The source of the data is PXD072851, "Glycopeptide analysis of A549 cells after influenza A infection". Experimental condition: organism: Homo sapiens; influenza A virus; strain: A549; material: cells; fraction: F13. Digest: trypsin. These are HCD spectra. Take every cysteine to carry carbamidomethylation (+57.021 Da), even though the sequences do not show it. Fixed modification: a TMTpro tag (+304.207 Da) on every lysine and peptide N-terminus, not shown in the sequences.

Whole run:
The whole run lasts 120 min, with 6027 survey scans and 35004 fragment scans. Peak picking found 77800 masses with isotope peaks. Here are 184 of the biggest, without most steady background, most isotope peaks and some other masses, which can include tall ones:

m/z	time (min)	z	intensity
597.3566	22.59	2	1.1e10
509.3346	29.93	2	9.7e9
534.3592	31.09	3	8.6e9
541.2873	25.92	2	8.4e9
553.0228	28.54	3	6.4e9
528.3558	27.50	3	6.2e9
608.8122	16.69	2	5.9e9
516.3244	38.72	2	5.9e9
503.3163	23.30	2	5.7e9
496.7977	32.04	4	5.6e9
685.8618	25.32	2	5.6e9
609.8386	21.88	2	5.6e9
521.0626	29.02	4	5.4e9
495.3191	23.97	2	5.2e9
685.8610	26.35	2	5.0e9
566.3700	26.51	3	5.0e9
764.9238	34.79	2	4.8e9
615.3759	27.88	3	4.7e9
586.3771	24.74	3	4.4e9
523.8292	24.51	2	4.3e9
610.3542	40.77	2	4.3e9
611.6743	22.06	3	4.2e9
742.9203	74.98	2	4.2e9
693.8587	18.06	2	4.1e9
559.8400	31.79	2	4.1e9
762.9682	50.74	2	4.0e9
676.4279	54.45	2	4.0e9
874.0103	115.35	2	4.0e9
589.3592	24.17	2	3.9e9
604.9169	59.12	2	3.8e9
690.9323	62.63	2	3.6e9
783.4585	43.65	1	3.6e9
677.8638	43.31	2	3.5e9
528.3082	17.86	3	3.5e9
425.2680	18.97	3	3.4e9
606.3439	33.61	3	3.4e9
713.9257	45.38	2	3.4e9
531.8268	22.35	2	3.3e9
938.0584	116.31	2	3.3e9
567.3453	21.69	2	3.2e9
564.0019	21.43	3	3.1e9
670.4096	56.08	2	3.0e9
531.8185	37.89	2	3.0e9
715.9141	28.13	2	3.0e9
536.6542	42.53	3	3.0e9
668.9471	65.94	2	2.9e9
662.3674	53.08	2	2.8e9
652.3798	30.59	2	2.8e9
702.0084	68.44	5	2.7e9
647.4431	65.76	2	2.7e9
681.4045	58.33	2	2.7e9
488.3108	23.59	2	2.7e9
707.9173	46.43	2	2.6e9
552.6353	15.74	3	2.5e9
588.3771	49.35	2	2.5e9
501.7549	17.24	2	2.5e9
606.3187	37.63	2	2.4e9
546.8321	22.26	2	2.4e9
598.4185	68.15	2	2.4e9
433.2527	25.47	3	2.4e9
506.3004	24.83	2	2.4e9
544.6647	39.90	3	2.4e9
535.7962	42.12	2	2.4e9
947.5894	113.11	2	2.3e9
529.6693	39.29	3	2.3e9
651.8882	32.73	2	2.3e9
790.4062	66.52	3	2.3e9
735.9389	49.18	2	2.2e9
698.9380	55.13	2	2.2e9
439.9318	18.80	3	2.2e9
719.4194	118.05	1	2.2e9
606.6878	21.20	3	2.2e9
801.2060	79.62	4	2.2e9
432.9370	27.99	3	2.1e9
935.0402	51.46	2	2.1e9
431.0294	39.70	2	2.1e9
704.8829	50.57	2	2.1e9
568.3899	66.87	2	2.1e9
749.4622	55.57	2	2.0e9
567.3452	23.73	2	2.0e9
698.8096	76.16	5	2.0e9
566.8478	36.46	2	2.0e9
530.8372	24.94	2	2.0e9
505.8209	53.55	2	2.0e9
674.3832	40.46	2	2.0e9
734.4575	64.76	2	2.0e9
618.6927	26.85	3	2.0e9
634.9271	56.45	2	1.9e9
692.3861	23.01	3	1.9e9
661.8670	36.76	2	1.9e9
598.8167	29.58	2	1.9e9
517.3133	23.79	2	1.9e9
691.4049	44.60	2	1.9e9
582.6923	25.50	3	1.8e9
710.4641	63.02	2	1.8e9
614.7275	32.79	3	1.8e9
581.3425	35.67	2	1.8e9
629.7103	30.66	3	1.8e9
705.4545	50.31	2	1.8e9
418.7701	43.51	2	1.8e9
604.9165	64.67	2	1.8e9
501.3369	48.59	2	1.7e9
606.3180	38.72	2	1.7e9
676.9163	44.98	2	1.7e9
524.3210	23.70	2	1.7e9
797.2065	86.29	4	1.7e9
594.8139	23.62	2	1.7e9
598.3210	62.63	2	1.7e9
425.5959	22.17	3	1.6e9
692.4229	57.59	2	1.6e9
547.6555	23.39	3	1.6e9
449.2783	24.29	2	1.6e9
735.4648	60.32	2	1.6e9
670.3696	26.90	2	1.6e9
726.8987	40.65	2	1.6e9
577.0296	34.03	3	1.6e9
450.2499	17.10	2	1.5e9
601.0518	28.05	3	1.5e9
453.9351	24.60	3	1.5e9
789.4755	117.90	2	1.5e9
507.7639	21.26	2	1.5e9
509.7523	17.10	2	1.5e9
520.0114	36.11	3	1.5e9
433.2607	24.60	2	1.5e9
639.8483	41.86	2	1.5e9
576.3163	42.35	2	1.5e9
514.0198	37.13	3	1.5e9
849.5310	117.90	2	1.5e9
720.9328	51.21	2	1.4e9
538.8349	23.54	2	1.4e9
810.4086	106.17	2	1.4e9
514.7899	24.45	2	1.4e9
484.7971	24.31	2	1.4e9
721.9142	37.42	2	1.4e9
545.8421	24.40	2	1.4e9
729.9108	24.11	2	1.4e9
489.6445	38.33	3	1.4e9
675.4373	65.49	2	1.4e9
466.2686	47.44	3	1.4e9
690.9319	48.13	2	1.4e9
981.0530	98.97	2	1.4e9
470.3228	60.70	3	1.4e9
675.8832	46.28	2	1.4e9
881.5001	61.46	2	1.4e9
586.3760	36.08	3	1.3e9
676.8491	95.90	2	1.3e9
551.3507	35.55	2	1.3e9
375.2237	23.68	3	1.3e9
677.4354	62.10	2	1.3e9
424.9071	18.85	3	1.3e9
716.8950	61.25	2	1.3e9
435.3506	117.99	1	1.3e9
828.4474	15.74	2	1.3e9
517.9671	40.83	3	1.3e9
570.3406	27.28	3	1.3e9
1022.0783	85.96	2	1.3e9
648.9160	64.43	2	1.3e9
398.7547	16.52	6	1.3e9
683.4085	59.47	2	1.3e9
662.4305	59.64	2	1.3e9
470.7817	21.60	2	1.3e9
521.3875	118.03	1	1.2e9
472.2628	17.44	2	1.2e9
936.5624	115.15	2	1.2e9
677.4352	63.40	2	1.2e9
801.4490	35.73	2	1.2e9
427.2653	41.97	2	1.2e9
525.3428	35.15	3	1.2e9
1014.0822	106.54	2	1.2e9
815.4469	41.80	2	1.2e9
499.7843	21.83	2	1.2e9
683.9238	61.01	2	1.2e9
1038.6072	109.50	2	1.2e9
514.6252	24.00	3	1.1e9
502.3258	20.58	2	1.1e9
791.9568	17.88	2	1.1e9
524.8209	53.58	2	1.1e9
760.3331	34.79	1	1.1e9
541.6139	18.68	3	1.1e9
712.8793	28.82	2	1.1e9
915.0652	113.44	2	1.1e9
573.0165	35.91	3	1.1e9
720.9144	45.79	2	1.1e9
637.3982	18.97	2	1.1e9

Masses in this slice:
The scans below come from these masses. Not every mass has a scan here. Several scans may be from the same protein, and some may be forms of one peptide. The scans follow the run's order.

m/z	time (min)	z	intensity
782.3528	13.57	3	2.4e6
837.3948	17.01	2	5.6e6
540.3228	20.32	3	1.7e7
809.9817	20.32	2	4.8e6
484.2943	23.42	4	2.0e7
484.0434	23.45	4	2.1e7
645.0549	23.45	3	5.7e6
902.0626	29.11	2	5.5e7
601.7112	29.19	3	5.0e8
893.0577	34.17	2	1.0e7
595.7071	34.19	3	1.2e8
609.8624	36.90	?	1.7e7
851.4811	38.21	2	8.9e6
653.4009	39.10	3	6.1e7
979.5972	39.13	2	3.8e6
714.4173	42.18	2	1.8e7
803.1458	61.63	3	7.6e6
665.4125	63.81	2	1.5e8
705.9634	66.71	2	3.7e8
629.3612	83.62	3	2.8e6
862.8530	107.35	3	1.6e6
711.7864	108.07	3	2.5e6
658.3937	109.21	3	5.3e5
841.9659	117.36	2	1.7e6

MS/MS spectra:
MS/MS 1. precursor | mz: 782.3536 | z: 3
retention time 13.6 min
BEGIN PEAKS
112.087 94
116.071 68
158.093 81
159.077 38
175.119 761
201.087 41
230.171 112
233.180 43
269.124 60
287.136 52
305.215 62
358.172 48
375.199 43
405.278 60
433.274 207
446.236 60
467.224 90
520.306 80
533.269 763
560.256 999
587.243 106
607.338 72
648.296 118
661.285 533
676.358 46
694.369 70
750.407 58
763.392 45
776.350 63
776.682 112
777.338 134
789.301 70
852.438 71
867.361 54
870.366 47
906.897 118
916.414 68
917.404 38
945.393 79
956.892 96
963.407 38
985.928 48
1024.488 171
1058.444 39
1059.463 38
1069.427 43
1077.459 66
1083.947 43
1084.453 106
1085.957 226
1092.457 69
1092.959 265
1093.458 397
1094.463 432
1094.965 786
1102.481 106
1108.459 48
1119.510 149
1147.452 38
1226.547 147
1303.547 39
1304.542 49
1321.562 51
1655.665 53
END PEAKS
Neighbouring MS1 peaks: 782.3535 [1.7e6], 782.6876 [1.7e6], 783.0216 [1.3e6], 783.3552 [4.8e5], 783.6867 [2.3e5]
Putative peptide: QSSSSAGDSDGEREDSAAER [99%]
Protein: N-alpha-acetyltransferase 38, NatC auxiliary subunit (NAA38, Q9BRA0)
Peak assignments: 112.087 = Imm-R-NH3, 158.093 = y1-NH3, 159.077 = SA internal, 175.119 = y1, 201.087 = AE internal, 287.136 = y2-NH3, 305.215 = cleaved tag, 358.172 = y3-NH3, 375.199 = y3, 405.278 = a1, 433.274 = b1, 446.236 = y4, 467.224 = y8^2, 520.306 = b2, 533.269 = y5, 560.256 = y10^2, 607.338 = b3, 648.296 = y6, 661.285 = y12^2, 676.358 = b4-H2O, 694.369 = b4, 763.392 = b5-H2O, 776.350 = prec-H2O^3, 776.682 = prec-NH3^3, 777.338 = y7, 852.438 = b6, 906.897 = b15^2, 916.414 = y8-NH3, 956.892 = y19^2, 985.928 = b17^2, 1024.488 = b8, 1077.459 = b19-NH3^2, 1102.481 = y10-NH3, 1119.510 = y10, 1226.547 = b10, 1303.547 = y12-H2O, 1304.542 = y12-NH3, 1321.562 = y12

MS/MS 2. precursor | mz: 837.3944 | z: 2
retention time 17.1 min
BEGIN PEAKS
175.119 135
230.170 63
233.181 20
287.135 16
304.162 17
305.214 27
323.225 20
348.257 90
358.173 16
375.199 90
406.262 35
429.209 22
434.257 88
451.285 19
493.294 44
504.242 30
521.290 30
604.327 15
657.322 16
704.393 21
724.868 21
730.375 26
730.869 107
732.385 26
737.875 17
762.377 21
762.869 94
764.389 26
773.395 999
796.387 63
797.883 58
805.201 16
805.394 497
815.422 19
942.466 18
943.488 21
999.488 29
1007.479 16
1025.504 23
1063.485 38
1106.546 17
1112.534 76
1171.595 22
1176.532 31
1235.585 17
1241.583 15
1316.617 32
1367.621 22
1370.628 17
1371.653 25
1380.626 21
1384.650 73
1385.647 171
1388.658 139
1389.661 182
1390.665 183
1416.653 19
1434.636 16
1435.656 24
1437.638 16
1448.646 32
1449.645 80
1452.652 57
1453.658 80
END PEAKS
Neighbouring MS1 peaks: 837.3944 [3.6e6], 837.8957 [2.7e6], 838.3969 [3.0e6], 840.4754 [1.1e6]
Putative peptide: ESM[Oxidation]QM[Oxidation]QVEAER [90%]
Protein: Stomatin-like protein 2, mitochondrial (STOML2, Q9UJZ1)
Peak assignments: 175.119 = y1, 287.135 = y2-NH3, 304.162 = y2, 305.214 = cleaved tag, 358.173 = y3-NH3, 375.199 = y3, 406.262 = a1, 434.257 = b1, 493.294 = a2, 504.242 = y4, 521.290 = b2, 604.327 = b3-CH4SO, 732.385 = b4-CH4SO, 796.387 = b4, 805.394 = prec-CH4SO^2, 942.466 = y8-CH4SO, 1007.479 = b6-CH4SO, 1106.546 = b7-CH4SO, 1176.532 = y10-CH4SO, 1235.585 = b8-CH4SO, 1370.628 = b9

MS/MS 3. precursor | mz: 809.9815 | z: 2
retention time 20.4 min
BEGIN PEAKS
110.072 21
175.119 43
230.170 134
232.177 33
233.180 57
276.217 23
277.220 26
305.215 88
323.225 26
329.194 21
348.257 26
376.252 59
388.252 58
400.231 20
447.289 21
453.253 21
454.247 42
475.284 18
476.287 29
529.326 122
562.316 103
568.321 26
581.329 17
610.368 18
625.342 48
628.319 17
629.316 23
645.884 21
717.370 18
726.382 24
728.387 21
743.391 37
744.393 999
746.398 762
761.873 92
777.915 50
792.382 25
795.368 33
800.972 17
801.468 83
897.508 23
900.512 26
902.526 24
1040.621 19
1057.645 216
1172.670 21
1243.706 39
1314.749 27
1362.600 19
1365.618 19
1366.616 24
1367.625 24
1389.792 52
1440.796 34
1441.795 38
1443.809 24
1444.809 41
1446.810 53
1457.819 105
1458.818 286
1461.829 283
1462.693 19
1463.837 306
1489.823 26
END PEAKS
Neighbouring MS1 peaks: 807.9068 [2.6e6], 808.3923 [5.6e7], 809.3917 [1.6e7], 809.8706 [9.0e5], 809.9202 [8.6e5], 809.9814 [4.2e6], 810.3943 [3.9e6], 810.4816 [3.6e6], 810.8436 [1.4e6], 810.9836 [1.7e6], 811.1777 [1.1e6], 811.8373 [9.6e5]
Putative peptide: AADKGPAAGPR [99%]
Protein: ATP-dependent RNA helicase DDX54 (DDX54, Q8TDD1)
Peak assignments: 175.119 = y1, 305.215 = cleaved tag, 329.194 = y3, 348.257 = a1, 376.252 = b1, 400.231 = y4, 447.289 = b2, 529.326 = y8^2, 562.316 = b3, 568.321 = y6, 610.368 = b7^2, 625.342 = y7, 645.884 = b8^2, 800.972 = prec-H2O^2, 801.468 = prec-NH3^2, 1040.621 = y8-NH3, 1057.645 = y8, 1172.670 = y9, 1243.706 = y10

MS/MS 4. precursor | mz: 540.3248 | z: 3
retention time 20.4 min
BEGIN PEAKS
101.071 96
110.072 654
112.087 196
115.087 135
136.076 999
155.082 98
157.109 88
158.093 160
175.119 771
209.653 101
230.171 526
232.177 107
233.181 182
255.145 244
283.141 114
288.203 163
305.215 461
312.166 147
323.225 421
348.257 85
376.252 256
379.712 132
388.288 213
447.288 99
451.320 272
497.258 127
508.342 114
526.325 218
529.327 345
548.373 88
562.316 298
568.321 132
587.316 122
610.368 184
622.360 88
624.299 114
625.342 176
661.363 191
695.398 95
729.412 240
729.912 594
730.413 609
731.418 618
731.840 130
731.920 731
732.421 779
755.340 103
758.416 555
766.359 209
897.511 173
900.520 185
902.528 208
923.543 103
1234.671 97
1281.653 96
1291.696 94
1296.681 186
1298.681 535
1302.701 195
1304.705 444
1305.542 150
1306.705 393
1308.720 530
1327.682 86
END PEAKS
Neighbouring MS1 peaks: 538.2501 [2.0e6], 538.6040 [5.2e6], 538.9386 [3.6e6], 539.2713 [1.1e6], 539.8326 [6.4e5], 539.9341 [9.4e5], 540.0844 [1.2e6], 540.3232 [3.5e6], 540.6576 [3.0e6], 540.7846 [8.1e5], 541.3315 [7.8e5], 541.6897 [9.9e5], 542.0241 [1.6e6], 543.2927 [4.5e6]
The same neutral mass as scan 3, in a different charge state and at about the same time. Shared peaks include that scan's b1, b2, b3, b7^2, y1, y6, y7 and y8^2.
Putative peptide: AADKGPAAGPR [99%]
Protein: ATP-dependent RNA helicase DDX54 (DDX54, Q8TDD1)
Peak assignments: 112.087 = Imm-R-NH3, 157.109 = y1-H2O, 158.093 = y1-NH3, 175.119 = y1, 255.145 = y2-NH3, 305.215 = cleaved tag, 312.166 = y3-NH3, 348.257 = a1, 376.252 = b1, 447.288 = b2, 526.325 = b5^2, 529.327 = y8^2, 562.316 = b3, 568.321 = y6, 610.368 = b7^2, 622.360 = y10^2, 625.342 = y7

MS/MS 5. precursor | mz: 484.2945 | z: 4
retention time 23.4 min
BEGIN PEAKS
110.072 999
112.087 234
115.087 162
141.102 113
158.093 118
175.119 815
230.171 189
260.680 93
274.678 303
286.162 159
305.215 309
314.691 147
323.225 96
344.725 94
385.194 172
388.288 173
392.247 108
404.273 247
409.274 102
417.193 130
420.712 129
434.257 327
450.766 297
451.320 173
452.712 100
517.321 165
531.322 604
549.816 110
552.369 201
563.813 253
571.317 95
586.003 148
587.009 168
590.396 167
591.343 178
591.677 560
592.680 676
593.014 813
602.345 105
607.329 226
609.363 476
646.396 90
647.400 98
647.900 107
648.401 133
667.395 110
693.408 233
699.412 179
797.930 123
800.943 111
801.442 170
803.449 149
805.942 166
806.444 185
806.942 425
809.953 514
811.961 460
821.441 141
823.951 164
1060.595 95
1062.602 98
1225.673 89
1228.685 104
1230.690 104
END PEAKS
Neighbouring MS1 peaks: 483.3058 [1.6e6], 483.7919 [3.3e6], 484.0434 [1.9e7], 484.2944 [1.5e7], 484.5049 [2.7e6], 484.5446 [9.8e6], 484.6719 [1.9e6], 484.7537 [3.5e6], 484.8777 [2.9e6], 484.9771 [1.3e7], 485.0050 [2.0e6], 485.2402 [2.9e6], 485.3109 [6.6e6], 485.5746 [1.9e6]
Putative peptide: SRPAPSPESIKR picked at isotope +1 [99%]
Protein: ATP-dependent RNA helicase DDX54 (DDX54, Q8TDD1)
Peak assignments: 112.087 = Imm-R-NH3, 158.093 = y1-NH3, 175.119 = y1, 274.678 = b2^2, 305.215 = cleaved tag, 314.691 = b3-NH3^2, 392.247 = b1, 404.273 = y4^2, 450.766 = b6^2, 517.321 = y6^2, 531.322 = b2-NH3, 563.813 = b8^2, 590.396 = y2-NH3, 607.329 = b9^2, 609.363 = y8^2, 693.408 = y10^2, 699.412 = b4-NH3

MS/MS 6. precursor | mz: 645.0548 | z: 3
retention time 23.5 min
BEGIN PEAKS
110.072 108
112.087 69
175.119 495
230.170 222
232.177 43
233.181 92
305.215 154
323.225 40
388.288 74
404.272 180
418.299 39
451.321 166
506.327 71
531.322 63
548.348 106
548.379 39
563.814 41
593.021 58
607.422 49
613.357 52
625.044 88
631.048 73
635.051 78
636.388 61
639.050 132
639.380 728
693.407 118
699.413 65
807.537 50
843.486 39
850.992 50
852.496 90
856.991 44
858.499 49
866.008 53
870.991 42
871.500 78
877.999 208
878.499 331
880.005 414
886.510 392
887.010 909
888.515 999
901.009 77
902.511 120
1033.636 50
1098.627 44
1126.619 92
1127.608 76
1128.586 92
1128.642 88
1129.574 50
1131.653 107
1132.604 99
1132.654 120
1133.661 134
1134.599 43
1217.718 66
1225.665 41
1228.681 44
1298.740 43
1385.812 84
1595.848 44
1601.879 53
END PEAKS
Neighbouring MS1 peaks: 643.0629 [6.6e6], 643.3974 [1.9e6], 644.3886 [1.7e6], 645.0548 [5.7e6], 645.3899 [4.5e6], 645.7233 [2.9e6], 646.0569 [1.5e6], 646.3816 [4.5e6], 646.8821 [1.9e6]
Putative peptide: SRPAPSPESIKR [99%]
Protein: ATP-dependent RNA helicase DDX54 (DDX54, Q8TDD1)
Peak assignments: 112.087 = Imm-R-NH3, 175.119 = y1, 305.215 = cleaved tag, 404.272 = y4^2, 531.322 = b2-NH3, 548.348 = b2, 563.814 = b8^2, 607.422 = y2, 639.050 = prec-H2O^3, 639.380 = prec-NH3^3, 693.407 = y10^2, 699.413 = b4-NH3, 807.537 = y4, 1033.636 = y6, 1098.627 = a8, 1126.619 = b8, 1217.718 = y8, 1385.812 = y10

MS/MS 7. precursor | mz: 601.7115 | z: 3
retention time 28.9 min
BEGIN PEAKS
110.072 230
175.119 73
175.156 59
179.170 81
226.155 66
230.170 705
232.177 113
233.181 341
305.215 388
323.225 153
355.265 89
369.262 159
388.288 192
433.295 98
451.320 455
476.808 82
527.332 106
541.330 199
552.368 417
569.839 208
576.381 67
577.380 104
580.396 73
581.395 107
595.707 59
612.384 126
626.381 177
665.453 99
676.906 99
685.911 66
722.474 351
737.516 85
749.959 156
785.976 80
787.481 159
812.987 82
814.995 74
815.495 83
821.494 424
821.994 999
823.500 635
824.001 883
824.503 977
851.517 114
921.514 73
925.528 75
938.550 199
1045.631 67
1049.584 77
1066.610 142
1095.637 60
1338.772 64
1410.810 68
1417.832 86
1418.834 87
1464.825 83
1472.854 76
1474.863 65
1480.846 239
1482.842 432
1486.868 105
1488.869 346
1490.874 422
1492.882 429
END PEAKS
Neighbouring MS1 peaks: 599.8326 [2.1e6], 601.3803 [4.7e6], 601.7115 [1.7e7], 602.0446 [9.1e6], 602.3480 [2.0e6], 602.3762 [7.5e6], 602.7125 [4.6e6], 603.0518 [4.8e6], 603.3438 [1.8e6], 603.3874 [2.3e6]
Putative peptide: KQSEGLTK [99%]
Protein: B-cell receptor-associated protein 31 (BCAP31, P51572)
Peak assignments: 305.215 = cleaved tag, 369.262 = b1^2, 433.295 = b2^2, 451.320 = y1, 476.808 = b3^2, 541.330 = b4^2, 552.368 = y2, 569.839 = b5^2, 595.707 = prec-H2O^3, 626.381 = b6^2, 665.453 = y3, 676.906 = b7^2, 722.474 = y4, 737.516 = b1, 851.517 = y5, 921.514 = y6-NH3, 938.550 = y6, 1049.584 = y7-NH3, 1066.610 = y7

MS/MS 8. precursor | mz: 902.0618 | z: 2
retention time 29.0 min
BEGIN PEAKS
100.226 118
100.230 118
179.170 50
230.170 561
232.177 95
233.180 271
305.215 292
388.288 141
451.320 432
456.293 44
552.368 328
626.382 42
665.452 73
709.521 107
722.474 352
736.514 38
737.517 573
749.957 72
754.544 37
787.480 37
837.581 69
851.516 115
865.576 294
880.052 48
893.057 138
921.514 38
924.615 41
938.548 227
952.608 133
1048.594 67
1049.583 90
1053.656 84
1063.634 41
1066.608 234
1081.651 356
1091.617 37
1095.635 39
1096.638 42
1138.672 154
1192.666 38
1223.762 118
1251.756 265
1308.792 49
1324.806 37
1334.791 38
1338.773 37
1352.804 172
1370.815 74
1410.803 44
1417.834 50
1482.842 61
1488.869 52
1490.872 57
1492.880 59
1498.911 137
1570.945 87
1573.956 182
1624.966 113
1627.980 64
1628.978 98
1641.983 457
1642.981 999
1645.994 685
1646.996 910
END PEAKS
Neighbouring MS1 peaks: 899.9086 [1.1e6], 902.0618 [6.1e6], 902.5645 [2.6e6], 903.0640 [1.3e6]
The same neutral mass as scan 7, at another charge and at about the same time. The peaks in common include scan 7's b6^2, y1, y2, y3, y4, y5, y6 and y7.
Putative peptide: KQSEGLTK [99%]
Protein: B-cell receptor-associated protein 31 (BCAP31, P51572)
Peak assignments: 305.215 = cleaved tag, 451.320 = y1, 552.368 = y2, 626.382 = b6^2, 665.452 = y3, 709.521 = a1, 722.474 = y4, 737.517 = b1, 837.581 = a2, 851.516 = y5, 865.576 = b2, 893.057 = prec-H2O^2, 921.514 = y6-NH3, 924.615 = a3, 938.548 = y6, 952.608 = b3, 1048.594 = y7-H2O, 1049.583 = y7-NH3, 1053.656 = a4, 1063.634 = b4-H2O, 1066.608 = y7, 1081.651 = b4, 1138.672 = b5, 1223.762 = a6, 1251.756 = b6, 1324.806 = a7, 1334.791 = b7-H2O, 1352.804 = b7

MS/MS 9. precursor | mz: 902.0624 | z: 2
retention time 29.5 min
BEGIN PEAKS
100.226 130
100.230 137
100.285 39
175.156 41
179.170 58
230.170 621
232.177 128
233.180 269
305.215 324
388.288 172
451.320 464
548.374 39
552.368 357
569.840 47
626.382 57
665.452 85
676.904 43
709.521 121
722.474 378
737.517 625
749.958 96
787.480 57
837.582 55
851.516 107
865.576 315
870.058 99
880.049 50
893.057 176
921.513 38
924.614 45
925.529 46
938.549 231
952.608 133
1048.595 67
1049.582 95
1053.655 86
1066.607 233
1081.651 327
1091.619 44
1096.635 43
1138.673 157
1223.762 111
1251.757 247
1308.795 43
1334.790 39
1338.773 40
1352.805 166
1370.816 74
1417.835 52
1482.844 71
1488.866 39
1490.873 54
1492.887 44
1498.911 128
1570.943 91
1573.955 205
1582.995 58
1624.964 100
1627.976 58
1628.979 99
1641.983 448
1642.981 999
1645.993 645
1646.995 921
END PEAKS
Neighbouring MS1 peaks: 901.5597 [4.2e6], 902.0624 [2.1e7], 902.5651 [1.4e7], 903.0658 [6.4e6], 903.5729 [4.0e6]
Same precursor as scan 8. The peaks in common include scan 8's b7, y1, y2, y3, y4, y5, y6 and y7.
Putative peptide: KQSEGLTK [99%]
Protein: B-cell receptor-associated protein 31 (BCAP31, P51572)
Peak assignments: 305.215 = cleaved tag, 451.320 = y1, 552.368 = y2, 569.840 = b5^2, 626.382 = b6^2, 665.452 = y3, 676.904 = b7^2, 709.521 = a1, 722.474 = y4, 737.517 = b1, 837.582 = a2, 851.516 = y5, 865.576 = b2, 893.057 = prec-H2O^2, 924.614 = a3, 938.549 = y6, 952.608 = b3, 1048.595 = y7-H2O, 1049.582 = y7-NH3, 1053.655 = a4, 1066.607 = y7, 1081.651 = b4, 1138.673 = b5, 1223.762 = a6, 1251.757 = b6, 1334.790 = b7-H2O, 1352.805 = b7

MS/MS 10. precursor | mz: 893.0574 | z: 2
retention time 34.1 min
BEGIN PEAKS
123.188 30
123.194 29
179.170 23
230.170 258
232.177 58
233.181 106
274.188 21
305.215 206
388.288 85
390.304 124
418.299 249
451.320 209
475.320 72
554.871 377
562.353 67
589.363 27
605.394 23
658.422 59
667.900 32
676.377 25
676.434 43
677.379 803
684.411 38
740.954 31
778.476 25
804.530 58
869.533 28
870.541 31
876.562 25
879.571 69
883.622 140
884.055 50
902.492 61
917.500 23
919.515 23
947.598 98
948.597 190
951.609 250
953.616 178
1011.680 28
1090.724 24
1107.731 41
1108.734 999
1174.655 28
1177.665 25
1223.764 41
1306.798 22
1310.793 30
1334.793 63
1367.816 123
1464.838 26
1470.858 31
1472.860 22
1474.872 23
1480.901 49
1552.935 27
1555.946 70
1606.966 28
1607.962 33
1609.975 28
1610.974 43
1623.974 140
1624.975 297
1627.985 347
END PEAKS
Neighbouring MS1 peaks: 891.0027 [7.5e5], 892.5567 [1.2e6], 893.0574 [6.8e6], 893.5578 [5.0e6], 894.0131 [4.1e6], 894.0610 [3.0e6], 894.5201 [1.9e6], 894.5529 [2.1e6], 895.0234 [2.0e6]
Putative peptide: LGSDPQKK [99%]
Protein: Cytosolic non-specific dipeptidase (CNDP2, Q96KP4)
Peak assignments: 305.215 = cleaved tag, 390.304 = a1, 418.299 = b1, 451.320 = y1, 475.320 = b2, 554.871 = y4^2, 562.353 = b3, 658.422 = PQK internal, 667.900 = b7^2, 677.379 = b4, 684.411 = y7^2, 883.622 = y2, 884.055 = prec-H2O^2, 902.492 = b6, 1011.680 = y3, 1090.724 = y4-H2O, 1108.734 = y4, 1223.764 = y5, 1306.798 = a7, 1310.793 = y6, 1334.793 = b7, 1367.816 = y7
Likely also present: NVAGAEAPPPQK (2+), giving 589.363 = b3, 676.434 = y3, 870.541 = y5, 917.500 = b7

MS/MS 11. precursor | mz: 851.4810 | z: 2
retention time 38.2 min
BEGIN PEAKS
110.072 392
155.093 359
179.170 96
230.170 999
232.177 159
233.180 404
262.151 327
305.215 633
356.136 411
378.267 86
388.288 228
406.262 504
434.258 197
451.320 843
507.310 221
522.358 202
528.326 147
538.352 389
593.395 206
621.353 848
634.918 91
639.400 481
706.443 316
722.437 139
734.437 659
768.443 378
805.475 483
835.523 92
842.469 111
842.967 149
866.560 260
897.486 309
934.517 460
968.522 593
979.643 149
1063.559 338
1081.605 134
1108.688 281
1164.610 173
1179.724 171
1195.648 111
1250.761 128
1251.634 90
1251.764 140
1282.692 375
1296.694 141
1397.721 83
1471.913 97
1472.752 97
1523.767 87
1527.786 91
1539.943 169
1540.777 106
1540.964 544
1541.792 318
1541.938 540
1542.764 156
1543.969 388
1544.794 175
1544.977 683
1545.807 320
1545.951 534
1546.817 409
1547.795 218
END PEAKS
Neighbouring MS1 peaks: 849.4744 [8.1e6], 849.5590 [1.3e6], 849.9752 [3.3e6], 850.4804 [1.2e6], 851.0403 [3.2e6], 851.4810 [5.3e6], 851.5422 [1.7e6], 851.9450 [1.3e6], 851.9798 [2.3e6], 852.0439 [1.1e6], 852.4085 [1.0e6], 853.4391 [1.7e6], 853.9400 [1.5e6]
Putative peptide: TTNIAEETSK [99%]
Protein: Zinc finger and BTB domain-containing protein 38 (ZBTB38, Q8NAP3)
Peak assignments: 305.215 = cleaved tag, 378.267 = a1, 406.262 = b1, 451.320 = y1, 507.310 = b2, 538.352 = y2, 621.353 = b3, 639.400 = y3, 706.443 = a4, 734.437 = b4, 768.443 = y4, 805.475 = b5, 842.469 = prec-H2O^2, 842.967 = prec-NH3^2, 897.486 = y5, 934.517 = b6, 968.522 = y6, 1063.559 = b7, 1081.605 = y7, 1164.610 = b8, 1195.648 = y8, 1251.634 = b9, 1296.694 = y9
Likely also present: EKLEAAK (2+), giving 522.358 = y2, 593.395 = y3, 722.437 = y4, 835.523 = y5, 866.560 = b2, 979.643 = b3, 1108.688 = b4, 1179.724 = b5, 1250.761 = b6

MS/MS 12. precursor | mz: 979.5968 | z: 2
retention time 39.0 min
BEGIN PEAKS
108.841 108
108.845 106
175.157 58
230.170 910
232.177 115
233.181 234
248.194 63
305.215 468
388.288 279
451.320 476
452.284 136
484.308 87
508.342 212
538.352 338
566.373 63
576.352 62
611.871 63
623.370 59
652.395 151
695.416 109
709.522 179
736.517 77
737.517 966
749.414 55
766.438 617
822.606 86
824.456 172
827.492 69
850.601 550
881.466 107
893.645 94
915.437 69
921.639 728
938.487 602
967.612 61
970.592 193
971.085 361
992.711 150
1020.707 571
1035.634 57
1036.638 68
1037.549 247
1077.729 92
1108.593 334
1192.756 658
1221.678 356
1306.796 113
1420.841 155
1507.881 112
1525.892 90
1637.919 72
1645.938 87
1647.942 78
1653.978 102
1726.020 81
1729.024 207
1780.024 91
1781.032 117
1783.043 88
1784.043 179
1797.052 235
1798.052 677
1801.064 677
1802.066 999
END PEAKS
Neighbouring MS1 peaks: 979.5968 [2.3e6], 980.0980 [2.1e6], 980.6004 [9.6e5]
Putative peptide: KLAVGDNNSK [99%]
Protein: Ras GTPase-activating-like protein IQGAP1 (IQGAP1, P46940)
Peak assignments: 305.215 = cleaved tag, 451.320 = y1, 538.352 = y2, 652.395 = y3, 709.522 = a1, 737.517 = b1, 749.414 = y4-NH3, 766.438 = y4, 822.606 = a2, 850.601 = b2, 881.466 = y5, 893.645 = a3, 921.639 = b3, 938.487 = y6, 970.592 = prec-H2O^2, 971.085 = prec-NH3^2, 992.711 = a4, 1020.707 = b4, 1037.549 = y7, 1077.729 = b5, 1108.593 = y8, 1192.756 = b6, 1221.678 = y9, 1306.796 = b7, 1420.841 = b8, 1507.881 = b9

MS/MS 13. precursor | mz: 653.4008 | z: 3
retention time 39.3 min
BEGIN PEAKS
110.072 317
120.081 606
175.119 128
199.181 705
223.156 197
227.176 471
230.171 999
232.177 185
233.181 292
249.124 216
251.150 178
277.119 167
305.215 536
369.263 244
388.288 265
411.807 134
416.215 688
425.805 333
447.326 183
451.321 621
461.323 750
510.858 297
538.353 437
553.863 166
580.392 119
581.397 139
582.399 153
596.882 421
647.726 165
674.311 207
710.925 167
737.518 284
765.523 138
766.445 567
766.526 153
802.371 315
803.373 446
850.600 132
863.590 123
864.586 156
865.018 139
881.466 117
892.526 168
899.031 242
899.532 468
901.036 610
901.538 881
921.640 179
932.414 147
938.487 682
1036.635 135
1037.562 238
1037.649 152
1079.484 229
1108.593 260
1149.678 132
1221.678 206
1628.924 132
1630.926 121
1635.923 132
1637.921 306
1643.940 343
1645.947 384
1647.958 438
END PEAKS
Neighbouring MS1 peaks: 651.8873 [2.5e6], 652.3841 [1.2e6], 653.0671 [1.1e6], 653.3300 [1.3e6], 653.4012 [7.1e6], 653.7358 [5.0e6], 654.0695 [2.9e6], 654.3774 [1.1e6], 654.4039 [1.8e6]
The same neutral mass as scan 12, in a different charge state and at about the same time. Recurring here: that scan's y1, y2, y4, y5, y6, y7, y8 and y9.
Putative peptide: KLAVGDNNSK [99%]
Protein: Ras GTPase-activating-like protein IQGAP1 (IQGAP1, P46940)
Peak assignments: 305.215 = cleaved tag, 369.263 = b1^2, 425.805 = b2^2, 451.321 = y1, 461.323 = b3^2, 510.858 = b4^2, 538.353 = y2, 596.882 = b6^2, 647.726 = prec-NH3^3, 710.925 = b8^2, 737.518 = b1, 766.445 = y4, 850.600 = b2, 881.466 = y5, 921.640 = b3, 938.487 = y6, 1037.562 = y7, 1108.593 = y8, 1221.678 = y9

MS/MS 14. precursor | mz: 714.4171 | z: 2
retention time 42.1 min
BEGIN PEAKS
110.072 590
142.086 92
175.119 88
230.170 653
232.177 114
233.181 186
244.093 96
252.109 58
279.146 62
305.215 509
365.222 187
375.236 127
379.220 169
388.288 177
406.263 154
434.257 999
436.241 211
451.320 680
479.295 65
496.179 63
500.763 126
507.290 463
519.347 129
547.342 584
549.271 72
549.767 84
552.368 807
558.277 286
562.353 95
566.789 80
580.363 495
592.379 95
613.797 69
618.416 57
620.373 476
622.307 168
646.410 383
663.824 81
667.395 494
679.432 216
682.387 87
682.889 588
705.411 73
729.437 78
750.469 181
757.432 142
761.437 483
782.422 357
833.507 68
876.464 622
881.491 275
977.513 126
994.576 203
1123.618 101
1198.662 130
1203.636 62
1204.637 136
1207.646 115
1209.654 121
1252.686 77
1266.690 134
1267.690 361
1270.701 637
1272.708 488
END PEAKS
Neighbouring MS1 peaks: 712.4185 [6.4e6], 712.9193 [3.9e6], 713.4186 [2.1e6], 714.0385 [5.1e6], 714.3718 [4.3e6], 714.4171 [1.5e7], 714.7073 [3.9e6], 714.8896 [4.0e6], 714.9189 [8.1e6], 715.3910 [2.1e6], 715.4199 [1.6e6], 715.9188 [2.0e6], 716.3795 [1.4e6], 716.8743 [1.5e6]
Putative peptide: EIVDDTK [99%]
Protein: Box C/D snoRNA protein 1 (ZNHIT6, Q9NWK9)
Peak assignments: 305.215 = cleaved tag, 406.263 = a1, 434.257 = b1, 451.320 = y1, 519.347 = a2, 547.342 = b2, 552.368 = y2, 618.416 = a3, 646.410 = b3, 667.395 = y3, 705.411 = prec-H2O^2, 761.437 = b4, 782.422 = y4, 876.464 = b5, 881.491 = y5, 977.513 = b6, 994.576 = y6

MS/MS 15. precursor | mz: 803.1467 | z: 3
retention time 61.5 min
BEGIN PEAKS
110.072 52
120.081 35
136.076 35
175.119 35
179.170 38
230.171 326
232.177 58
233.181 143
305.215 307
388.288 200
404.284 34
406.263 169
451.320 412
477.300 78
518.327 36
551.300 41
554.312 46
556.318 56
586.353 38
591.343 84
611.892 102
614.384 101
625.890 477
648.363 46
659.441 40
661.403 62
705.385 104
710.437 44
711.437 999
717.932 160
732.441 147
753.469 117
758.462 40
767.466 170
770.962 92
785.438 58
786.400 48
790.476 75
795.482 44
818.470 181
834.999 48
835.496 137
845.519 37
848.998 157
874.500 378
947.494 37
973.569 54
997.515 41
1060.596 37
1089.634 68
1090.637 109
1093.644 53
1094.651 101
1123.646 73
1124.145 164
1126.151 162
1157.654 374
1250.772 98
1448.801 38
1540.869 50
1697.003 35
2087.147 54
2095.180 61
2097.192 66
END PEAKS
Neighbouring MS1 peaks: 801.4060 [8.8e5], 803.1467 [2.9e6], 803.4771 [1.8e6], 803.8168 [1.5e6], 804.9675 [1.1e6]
Putative peptide: TANGGLKPSVYPYK [99%]
Protein: Zinc finger and BTB domain-containing protein 38 (ZBTB38, Q8NAP3)
Peak assignments: 136.076 = Imm-Y, 305.215 = cleaved tag, 406.263 = b1, 451.320 = y1, 477.300 = b2, 591.343 = b3, 614.384 = y2, 625.890 = b7^2, 648.363 = b4, 705.385 = b5, 711.437 = y3, 717.932 = b9^2, 758.462 = b10-H2O^2, 767.466 = b10^2, 790.476 = a6, 795.482 = y8^2, 818.470 = b6, 848.998 = b11^2, 874.500 = y4, 973.569 = y5, 1060.596 = y6, 1157.654 = y7, 1250.772 = b7, 1697.003 = b11

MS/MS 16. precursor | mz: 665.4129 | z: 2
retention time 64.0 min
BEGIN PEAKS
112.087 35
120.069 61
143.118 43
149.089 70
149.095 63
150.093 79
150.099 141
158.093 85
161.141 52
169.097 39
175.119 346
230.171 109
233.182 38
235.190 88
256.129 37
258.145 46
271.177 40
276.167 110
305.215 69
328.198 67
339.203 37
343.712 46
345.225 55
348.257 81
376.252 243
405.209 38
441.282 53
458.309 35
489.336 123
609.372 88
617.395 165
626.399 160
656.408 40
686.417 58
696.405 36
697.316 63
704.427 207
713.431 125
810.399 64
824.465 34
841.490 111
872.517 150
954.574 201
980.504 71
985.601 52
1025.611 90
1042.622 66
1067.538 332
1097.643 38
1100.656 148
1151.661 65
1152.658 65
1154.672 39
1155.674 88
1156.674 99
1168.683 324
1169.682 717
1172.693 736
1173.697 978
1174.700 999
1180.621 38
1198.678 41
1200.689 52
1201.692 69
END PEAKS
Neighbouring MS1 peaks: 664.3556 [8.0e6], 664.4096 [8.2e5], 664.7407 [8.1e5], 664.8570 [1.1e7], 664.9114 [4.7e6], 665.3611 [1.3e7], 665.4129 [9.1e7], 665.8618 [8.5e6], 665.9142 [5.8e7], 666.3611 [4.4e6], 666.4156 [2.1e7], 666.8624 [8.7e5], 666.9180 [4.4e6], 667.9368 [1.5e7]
Putative peptide: ALQSPALGLR [99%]
Protein: Ras GTPase-activating-like protein IQGAP1 (IQGAP1, P46940)
Peak assignments: 112.087 = Imm-R-NH3, 158.093 = y1-NH3, 175.119 = y1, 256.129 = SPA internal, 271.177 = y2-NH3, 305.215 = cleaved tag, 328.198 = y3-NH3, 339.203 = PALG internal, 345.225 = y3, 348.257 = a1, 376.252 = b1, 441.282 = y4-NH3, 458.309 = y4, 489.336 = b2, 609.372 = y6-NH3, 617.395 = b3, 626.399 = y6, 656.408 = prec-H2O^2, 686.417 = b4-H2O, 696.405 = y7-NH3, 704.427 = b4, 713.431 = y7, 824.465 = y8-NH3, 841.490 = y8, 872.517 = b6, 954.574 = y9, 985.601 = b7, 1042.622 = b8

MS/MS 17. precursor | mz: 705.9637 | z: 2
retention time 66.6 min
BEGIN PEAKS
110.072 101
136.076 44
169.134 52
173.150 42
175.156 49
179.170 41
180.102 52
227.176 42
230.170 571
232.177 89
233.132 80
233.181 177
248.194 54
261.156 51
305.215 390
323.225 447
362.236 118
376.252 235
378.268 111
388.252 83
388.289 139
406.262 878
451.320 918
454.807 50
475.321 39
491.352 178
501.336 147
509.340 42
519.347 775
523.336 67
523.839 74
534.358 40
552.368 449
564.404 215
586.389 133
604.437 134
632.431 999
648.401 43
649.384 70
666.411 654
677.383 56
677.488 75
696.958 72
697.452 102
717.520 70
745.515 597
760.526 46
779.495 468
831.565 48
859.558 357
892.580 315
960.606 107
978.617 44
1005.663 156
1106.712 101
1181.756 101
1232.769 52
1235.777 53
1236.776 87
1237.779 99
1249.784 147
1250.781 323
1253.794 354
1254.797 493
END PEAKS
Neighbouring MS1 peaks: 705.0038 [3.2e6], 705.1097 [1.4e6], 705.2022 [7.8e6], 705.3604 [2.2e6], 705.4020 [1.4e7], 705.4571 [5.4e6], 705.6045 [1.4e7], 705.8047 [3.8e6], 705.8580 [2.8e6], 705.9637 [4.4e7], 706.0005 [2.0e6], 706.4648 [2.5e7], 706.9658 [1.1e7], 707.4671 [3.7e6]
Putative peptide: TILLNTK [99%]
Protein: Ras GTPase-activating-like protein IQGAP1 (IQGAP1, P46940)
Peak assignments: 227.176 = IL internal, 305.215 = cleaved tag, 378.268 = a1, 406.262 = b1, 451.320 = y1, 491.352 = a2, 501.336 = b2-H2O, 519.347 = b2, 534.358 = y2-H2O, 552.368 = y2, 604.437 = a3, 632.431 = b3, 648.401 = y3-H2O, 649.384 = y3-NH3, 666.411 = y3, 696.958 = prec-H2O^2, 697.452 = prec-NH3^2, 717.520 = a4, 745.515 = b4, 779.495 = y4, 831.565 = a5, 859.558 = b5, 892.580 = y5, 960.606 = b6, 1005.663 = y6

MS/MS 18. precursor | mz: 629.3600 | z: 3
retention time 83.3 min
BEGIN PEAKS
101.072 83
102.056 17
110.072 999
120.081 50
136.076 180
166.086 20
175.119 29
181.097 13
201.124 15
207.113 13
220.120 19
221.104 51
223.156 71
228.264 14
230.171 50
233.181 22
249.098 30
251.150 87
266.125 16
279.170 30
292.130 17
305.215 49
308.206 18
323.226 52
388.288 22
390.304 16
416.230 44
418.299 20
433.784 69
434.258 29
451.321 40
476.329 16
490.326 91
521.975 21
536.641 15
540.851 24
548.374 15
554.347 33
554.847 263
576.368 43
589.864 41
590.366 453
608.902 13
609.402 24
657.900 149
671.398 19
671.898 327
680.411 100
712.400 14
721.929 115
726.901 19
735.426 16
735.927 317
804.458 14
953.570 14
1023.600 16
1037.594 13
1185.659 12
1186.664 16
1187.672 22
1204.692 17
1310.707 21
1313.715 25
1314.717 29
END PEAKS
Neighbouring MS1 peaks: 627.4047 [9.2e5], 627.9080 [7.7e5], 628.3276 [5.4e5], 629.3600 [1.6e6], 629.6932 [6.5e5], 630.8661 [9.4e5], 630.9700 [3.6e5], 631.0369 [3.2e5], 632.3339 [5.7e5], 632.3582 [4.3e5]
Putative peptide: EKLEAYQHLF [99%]
Protein: Ras GTPase-activating-like protein IQGAP1 (IQGAP1, P46940)
Peak assignments: 101.072 = Imm-Q, 102.056 = Imm-E, 110.072 = Imm-H, 120.081 = Imm-F, 136.076 = Imm-Y, 166.086 = y1, 223.156 = HL-CO internal, 251.150 = HL internal, 266.125 = QH internal, 279.170 = y2, 292.130 = YQ internal, 305.215 = cleaved tag, 416.230 = y3, 433.784 = b2^2, 434.258 = b1, 490.326 = b3^2, 554.847 = b4^2, 590.366 = b5^2, 671.898 = b6^2, 735.927 = b7^2, 804.458 = b8^2

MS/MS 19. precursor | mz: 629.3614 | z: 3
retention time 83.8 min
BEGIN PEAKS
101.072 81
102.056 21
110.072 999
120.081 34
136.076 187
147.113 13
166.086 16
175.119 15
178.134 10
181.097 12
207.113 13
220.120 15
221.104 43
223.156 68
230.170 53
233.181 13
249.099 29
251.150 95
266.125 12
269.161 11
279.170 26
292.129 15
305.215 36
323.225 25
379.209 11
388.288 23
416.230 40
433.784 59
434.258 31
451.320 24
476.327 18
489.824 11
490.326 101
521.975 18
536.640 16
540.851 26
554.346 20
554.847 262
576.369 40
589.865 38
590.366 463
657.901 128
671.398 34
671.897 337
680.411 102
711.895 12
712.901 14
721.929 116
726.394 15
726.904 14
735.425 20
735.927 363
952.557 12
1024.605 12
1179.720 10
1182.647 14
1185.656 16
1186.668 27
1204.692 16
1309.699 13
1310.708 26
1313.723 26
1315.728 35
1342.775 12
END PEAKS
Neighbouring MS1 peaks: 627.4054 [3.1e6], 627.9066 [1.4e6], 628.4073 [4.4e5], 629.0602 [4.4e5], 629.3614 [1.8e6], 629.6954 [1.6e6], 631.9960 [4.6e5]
Same precursor as scan 18. Shared peaks include scan 18's b3^2, b4^2, b5^2, b6^2, b7^2, y1, y2 and y3.
Putative peptide: EKLEAYQHLF [99%]
Protein: Ras GTPase-activating-like protein IQGAP1 (IQGAP1, P46940)
Peak assignments: 101.072 = Imm-Q, 102.056 = Imm-E, 110.072 = Imm-H, 120.081 = Imm-F, 136.076 = Imm-Y, 166.086 = y1, 223.156 = HL-CO internal, 251.150 = HL internal, 266.125 = QH internal, 279.170 = y2, 292.129 = YQ internal, 305.215 = cleaved tag, 379.209 = QHL internal, 416.230 = y3, 433.784 = b2^2, 434.258 = b1, 490.326 = b3^2, 554.847 = b4^2, 590.366 = b5^2, 671.897 = b6^2, 735.927 = b7^2, 1179.720 = b5

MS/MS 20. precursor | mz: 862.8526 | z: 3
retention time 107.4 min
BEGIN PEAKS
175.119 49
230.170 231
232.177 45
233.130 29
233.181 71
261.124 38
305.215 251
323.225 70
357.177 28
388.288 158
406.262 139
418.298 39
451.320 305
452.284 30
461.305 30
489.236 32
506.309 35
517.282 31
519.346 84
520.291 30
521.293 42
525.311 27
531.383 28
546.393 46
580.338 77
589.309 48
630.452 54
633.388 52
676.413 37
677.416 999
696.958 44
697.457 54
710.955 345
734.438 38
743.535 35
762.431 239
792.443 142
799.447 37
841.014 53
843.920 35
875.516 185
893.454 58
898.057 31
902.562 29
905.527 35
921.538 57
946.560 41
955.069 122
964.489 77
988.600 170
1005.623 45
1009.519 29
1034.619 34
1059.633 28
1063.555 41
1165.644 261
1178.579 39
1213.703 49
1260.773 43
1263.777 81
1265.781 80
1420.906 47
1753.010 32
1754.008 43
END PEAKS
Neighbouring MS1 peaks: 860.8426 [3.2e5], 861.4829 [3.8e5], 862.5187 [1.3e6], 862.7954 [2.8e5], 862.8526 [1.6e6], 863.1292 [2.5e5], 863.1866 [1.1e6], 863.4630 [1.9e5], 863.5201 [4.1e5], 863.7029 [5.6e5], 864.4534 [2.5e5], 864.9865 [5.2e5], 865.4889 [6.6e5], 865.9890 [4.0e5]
Putative peptide: TINEILKPYIDPEK picked at isotope +1 [99%]
Protein: Box C/D snoRNA protein 1 (ZNHIT6, Q9NWK9)
Peak assignments: 233.130 = PY-CO internal, 261.124 = PY internal, 305.215 = cleaved tag, 357.177 = INE internal, 406.262 = b1, 451.320 = y1, 489.236 = PYID internal, 519.346 = b2, 546.393 = LK internal, 633.388 = b3, 677.416 = y3, 710.955 = b7^2, 734.438 = a4, 762.431 = b4, 792.443 = y4, 841.014 = b9^2, 875.516 = b5, 905.527 = y5, 946.560 = b11-NH3^2, 955.069 = b11^2, 988.600 = b6, 1165.644 = y7, 1420.906 = b7

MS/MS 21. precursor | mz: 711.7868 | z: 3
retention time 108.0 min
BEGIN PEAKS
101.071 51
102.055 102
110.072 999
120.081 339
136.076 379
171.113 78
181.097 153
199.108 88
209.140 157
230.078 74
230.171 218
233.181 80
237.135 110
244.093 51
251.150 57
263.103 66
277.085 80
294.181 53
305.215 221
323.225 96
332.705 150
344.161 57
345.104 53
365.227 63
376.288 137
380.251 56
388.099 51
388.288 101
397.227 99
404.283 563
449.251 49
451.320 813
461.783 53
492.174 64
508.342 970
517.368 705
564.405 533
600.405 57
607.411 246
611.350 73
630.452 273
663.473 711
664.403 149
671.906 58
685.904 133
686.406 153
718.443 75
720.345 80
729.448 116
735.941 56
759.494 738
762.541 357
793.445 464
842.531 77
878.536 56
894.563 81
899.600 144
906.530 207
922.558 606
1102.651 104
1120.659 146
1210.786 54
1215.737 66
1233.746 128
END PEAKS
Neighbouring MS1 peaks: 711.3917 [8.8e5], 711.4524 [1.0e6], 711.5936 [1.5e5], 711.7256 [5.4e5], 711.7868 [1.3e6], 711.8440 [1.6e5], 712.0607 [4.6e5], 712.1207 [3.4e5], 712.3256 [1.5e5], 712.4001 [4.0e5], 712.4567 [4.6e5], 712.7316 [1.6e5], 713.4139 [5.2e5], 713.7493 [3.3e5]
Putative peptide: VIIEYPTLHVVLK picked at isotope +1 [99%]
Protein: Box C/D snoRNA protein 1 (ZNHIT6, Q9NWK9)
Peak assignments: 102.055 = Imm-E, 110.072 = Imm-H, 136.076 = Imm-Y, 171.113 = PT-CO internal, 181.097 = PT-H2O internal, 199.108 = PT internal, 209.140 = HV-CO internal, 237.135 = HV internal, 251.150 = LH internal, 305.215 = cleaved tag, 376.288 = a1, 404.283 = b1, 449.251 = PTLH internal, 451.320 = y1, 517.368 = b2, 564.405 = y2, 630.452 = b3, 663.473 = y3, 685.904 = b9^2, 686.406 = b9^2 isotope, 759.494 = b4, 762.541 = y4, 894.563 = a5, 899.600 = y5, 922.558 = b5, 1102.651 = b7-H2O, 1120.659 = b7, 1210.786 = y8, 1215.737 = b8-H2O, 1233.746 = b8

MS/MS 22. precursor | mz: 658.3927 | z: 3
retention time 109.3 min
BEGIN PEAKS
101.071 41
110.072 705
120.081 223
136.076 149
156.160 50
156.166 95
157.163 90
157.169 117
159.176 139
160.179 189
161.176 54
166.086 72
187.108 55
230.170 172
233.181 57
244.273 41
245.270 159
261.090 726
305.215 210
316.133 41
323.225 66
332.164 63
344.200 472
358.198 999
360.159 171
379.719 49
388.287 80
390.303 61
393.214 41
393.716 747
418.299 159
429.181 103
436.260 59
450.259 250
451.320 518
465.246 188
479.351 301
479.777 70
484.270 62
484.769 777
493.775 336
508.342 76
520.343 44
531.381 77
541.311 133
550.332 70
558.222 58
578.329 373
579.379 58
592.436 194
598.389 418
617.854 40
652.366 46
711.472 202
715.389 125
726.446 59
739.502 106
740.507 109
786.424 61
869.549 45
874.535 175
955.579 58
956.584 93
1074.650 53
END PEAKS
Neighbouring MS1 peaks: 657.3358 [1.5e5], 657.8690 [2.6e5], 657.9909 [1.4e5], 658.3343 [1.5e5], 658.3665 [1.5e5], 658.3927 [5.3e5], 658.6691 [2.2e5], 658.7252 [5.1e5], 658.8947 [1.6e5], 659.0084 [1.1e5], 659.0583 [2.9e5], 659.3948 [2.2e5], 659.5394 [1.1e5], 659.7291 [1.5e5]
Putative peptide: CIHALSLYLFK [99%]
Protein: Ras GTPase-activating-like protein IQGAP1 (IQGAP1, P46940) (or a close relative)
Peak assignments: 110.072 = Imm-H, 120.081 = Imm-F, 136.076 = Imm-Y, 305.215 = cleaved tag, 358.198 = b3^2, 393.716 = b4^2, 450.259 = b5^2, 451.320 = y1, 465.246 = b1, 484.769 = b6-H2O^2, 493.775 = b6^2, 541.311 = b7-H2O^2, 550.332 = a2, 578.329 = b2, 598.389 = y2, 711.472 = y3, 715.389 = b3, 786.424 = b4, 874.535 = y4, 1074.650 = y6

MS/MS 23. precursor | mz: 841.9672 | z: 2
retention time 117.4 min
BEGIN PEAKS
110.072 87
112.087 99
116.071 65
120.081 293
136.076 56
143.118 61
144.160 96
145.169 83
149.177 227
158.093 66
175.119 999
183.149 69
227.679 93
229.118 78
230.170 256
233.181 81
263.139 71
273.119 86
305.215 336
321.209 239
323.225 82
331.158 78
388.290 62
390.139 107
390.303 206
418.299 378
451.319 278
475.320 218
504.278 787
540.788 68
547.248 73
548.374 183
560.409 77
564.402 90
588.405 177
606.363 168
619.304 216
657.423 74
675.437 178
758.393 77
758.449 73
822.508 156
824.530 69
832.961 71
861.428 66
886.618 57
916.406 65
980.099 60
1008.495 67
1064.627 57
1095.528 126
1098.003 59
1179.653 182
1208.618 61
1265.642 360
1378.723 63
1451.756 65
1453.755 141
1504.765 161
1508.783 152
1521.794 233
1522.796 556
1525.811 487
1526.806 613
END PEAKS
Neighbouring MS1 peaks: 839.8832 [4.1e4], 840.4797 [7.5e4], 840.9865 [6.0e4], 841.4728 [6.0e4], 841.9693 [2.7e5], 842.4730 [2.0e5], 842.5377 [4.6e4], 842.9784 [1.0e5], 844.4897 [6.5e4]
Putative peptide: LGISFLEDLTDR [99%]
Protein: Zinc finger and BTB domain-containing protein 38 (ZBTB38, Q8NAP3)
Peak assignments: 112.087 = Imm-R-NH3, 120.081 = Imm-F, 158.093 = y1-NH3, 175.119 = y1, 229.118 = DL internal, 273.119 = y2-NH3, 305.215 = cleaved tag, 390.303 = a1, 418.299 = b1, 475.320 = b2, 504.278 = y4, 560.409 = a3, 588.405 = b3, 619.304 = y5, 657.423 = b4-H2O, 675.437 = b4, 822.508 = b5, 832.961 = prec-H2O^2, 861.428 = y7, 1008.495 = y8, 1064.627 = b7, 1095.528 = y9, 1179.653 = b8, 1208.618 = y10, 1265.642 = y11

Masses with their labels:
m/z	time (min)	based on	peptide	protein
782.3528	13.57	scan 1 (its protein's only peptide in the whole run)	QSSSSAGDSDGEREDSAAER	NAA38 (rests on one peptide)
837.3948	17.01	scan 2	ESM[Oxidation]QM[Oxidation]QVEAER	STOML2
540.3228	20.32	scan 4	AADKGPAAGPR	DDX54
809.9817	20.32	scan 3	AADKGPAAGPR	DDX54
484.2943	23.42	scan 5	SRPAPSPESIKR picked at isotope +1	DDX54
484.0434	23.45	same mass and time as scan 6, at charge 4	SRPAPSPESIKR	DDX54
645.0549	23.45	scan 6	SRPAPSPESIKR	DDX54
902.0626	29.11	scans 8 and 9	KQSEGLTK	BCAP31
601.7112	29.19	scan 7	KQSEGLTK	BCAP31
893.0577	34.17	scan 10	LGSDPQKK	CNDP2
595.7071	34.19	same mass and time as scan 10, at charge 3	LGSDPQKK	CNDP2
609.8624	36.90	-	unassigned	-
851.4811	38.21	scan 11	TTNIAEETSK	ZBTB38
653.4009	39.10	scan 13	KLAVGDNNSK	IQGAP1
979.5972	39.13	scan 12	KLAVGDNNSK	IQGAP1
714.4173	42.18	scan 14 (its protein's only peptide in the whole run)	EIVDDTK	ZNHIT6 (rests on one peptide)
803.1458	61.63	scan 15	TANGGLKPSVYPYK	ZBTB38
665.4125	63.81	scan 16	ALQSPALGLR	IQGAP1
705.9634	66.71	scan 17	TILLNTK	IQGAP1
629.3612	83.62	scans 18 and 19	EKLEAYQHLF	IQGAP1
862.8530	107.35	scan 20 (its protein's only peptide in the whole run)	TINEILKPYIDPEK picked at isotope +1	ZNHIT6 (rests on one peptide)
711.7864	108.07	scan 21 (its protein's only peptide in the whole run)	VIIEYPTLHVVLK picked at isotope +1	ZNHIT6 (rests on one peptide)
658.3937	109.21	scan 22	CIHALSLYLFK	IQGAP1 (or a close relative)
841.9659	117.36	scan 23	LGISFLEDLTDR	ZBTB38

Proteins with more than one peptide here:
- Scans 3, 4, 5 and 6: 2 peptides of ATP-dependent RNA helicase DDX54 (DDX54, Q8TDD1). These scans cover residues 2-12 and 522-533 of its 881 residues.
- Scans 11, 15 and 23: 3 peptides of Zinc finger and BTB domain-containing protein 38 (ZBTB38, Q8NAP3). These scans cover residues 114-125, 551-564 and 805-814 of its 1195 residues.
- Scans 12, 13, 16, 17, 18, 19 and 22: 5 peptides of Ras GTPase-activating-like protein IQGAP1 (IQGAP1, P46940). These scans cover residues 151-161, 327-336, 675-684, 967-976 and 1383-1389 of its 1657 residues. 1 of the peptides could also come from a close relative.
- Scans 14, 20 and 21: 3 peptides of Box C/D snoRNA protein 1 (ZNHIT6, Q9NWK9). These scans cover residues 192-198, 369-382 and 434-446 of its 470 residues.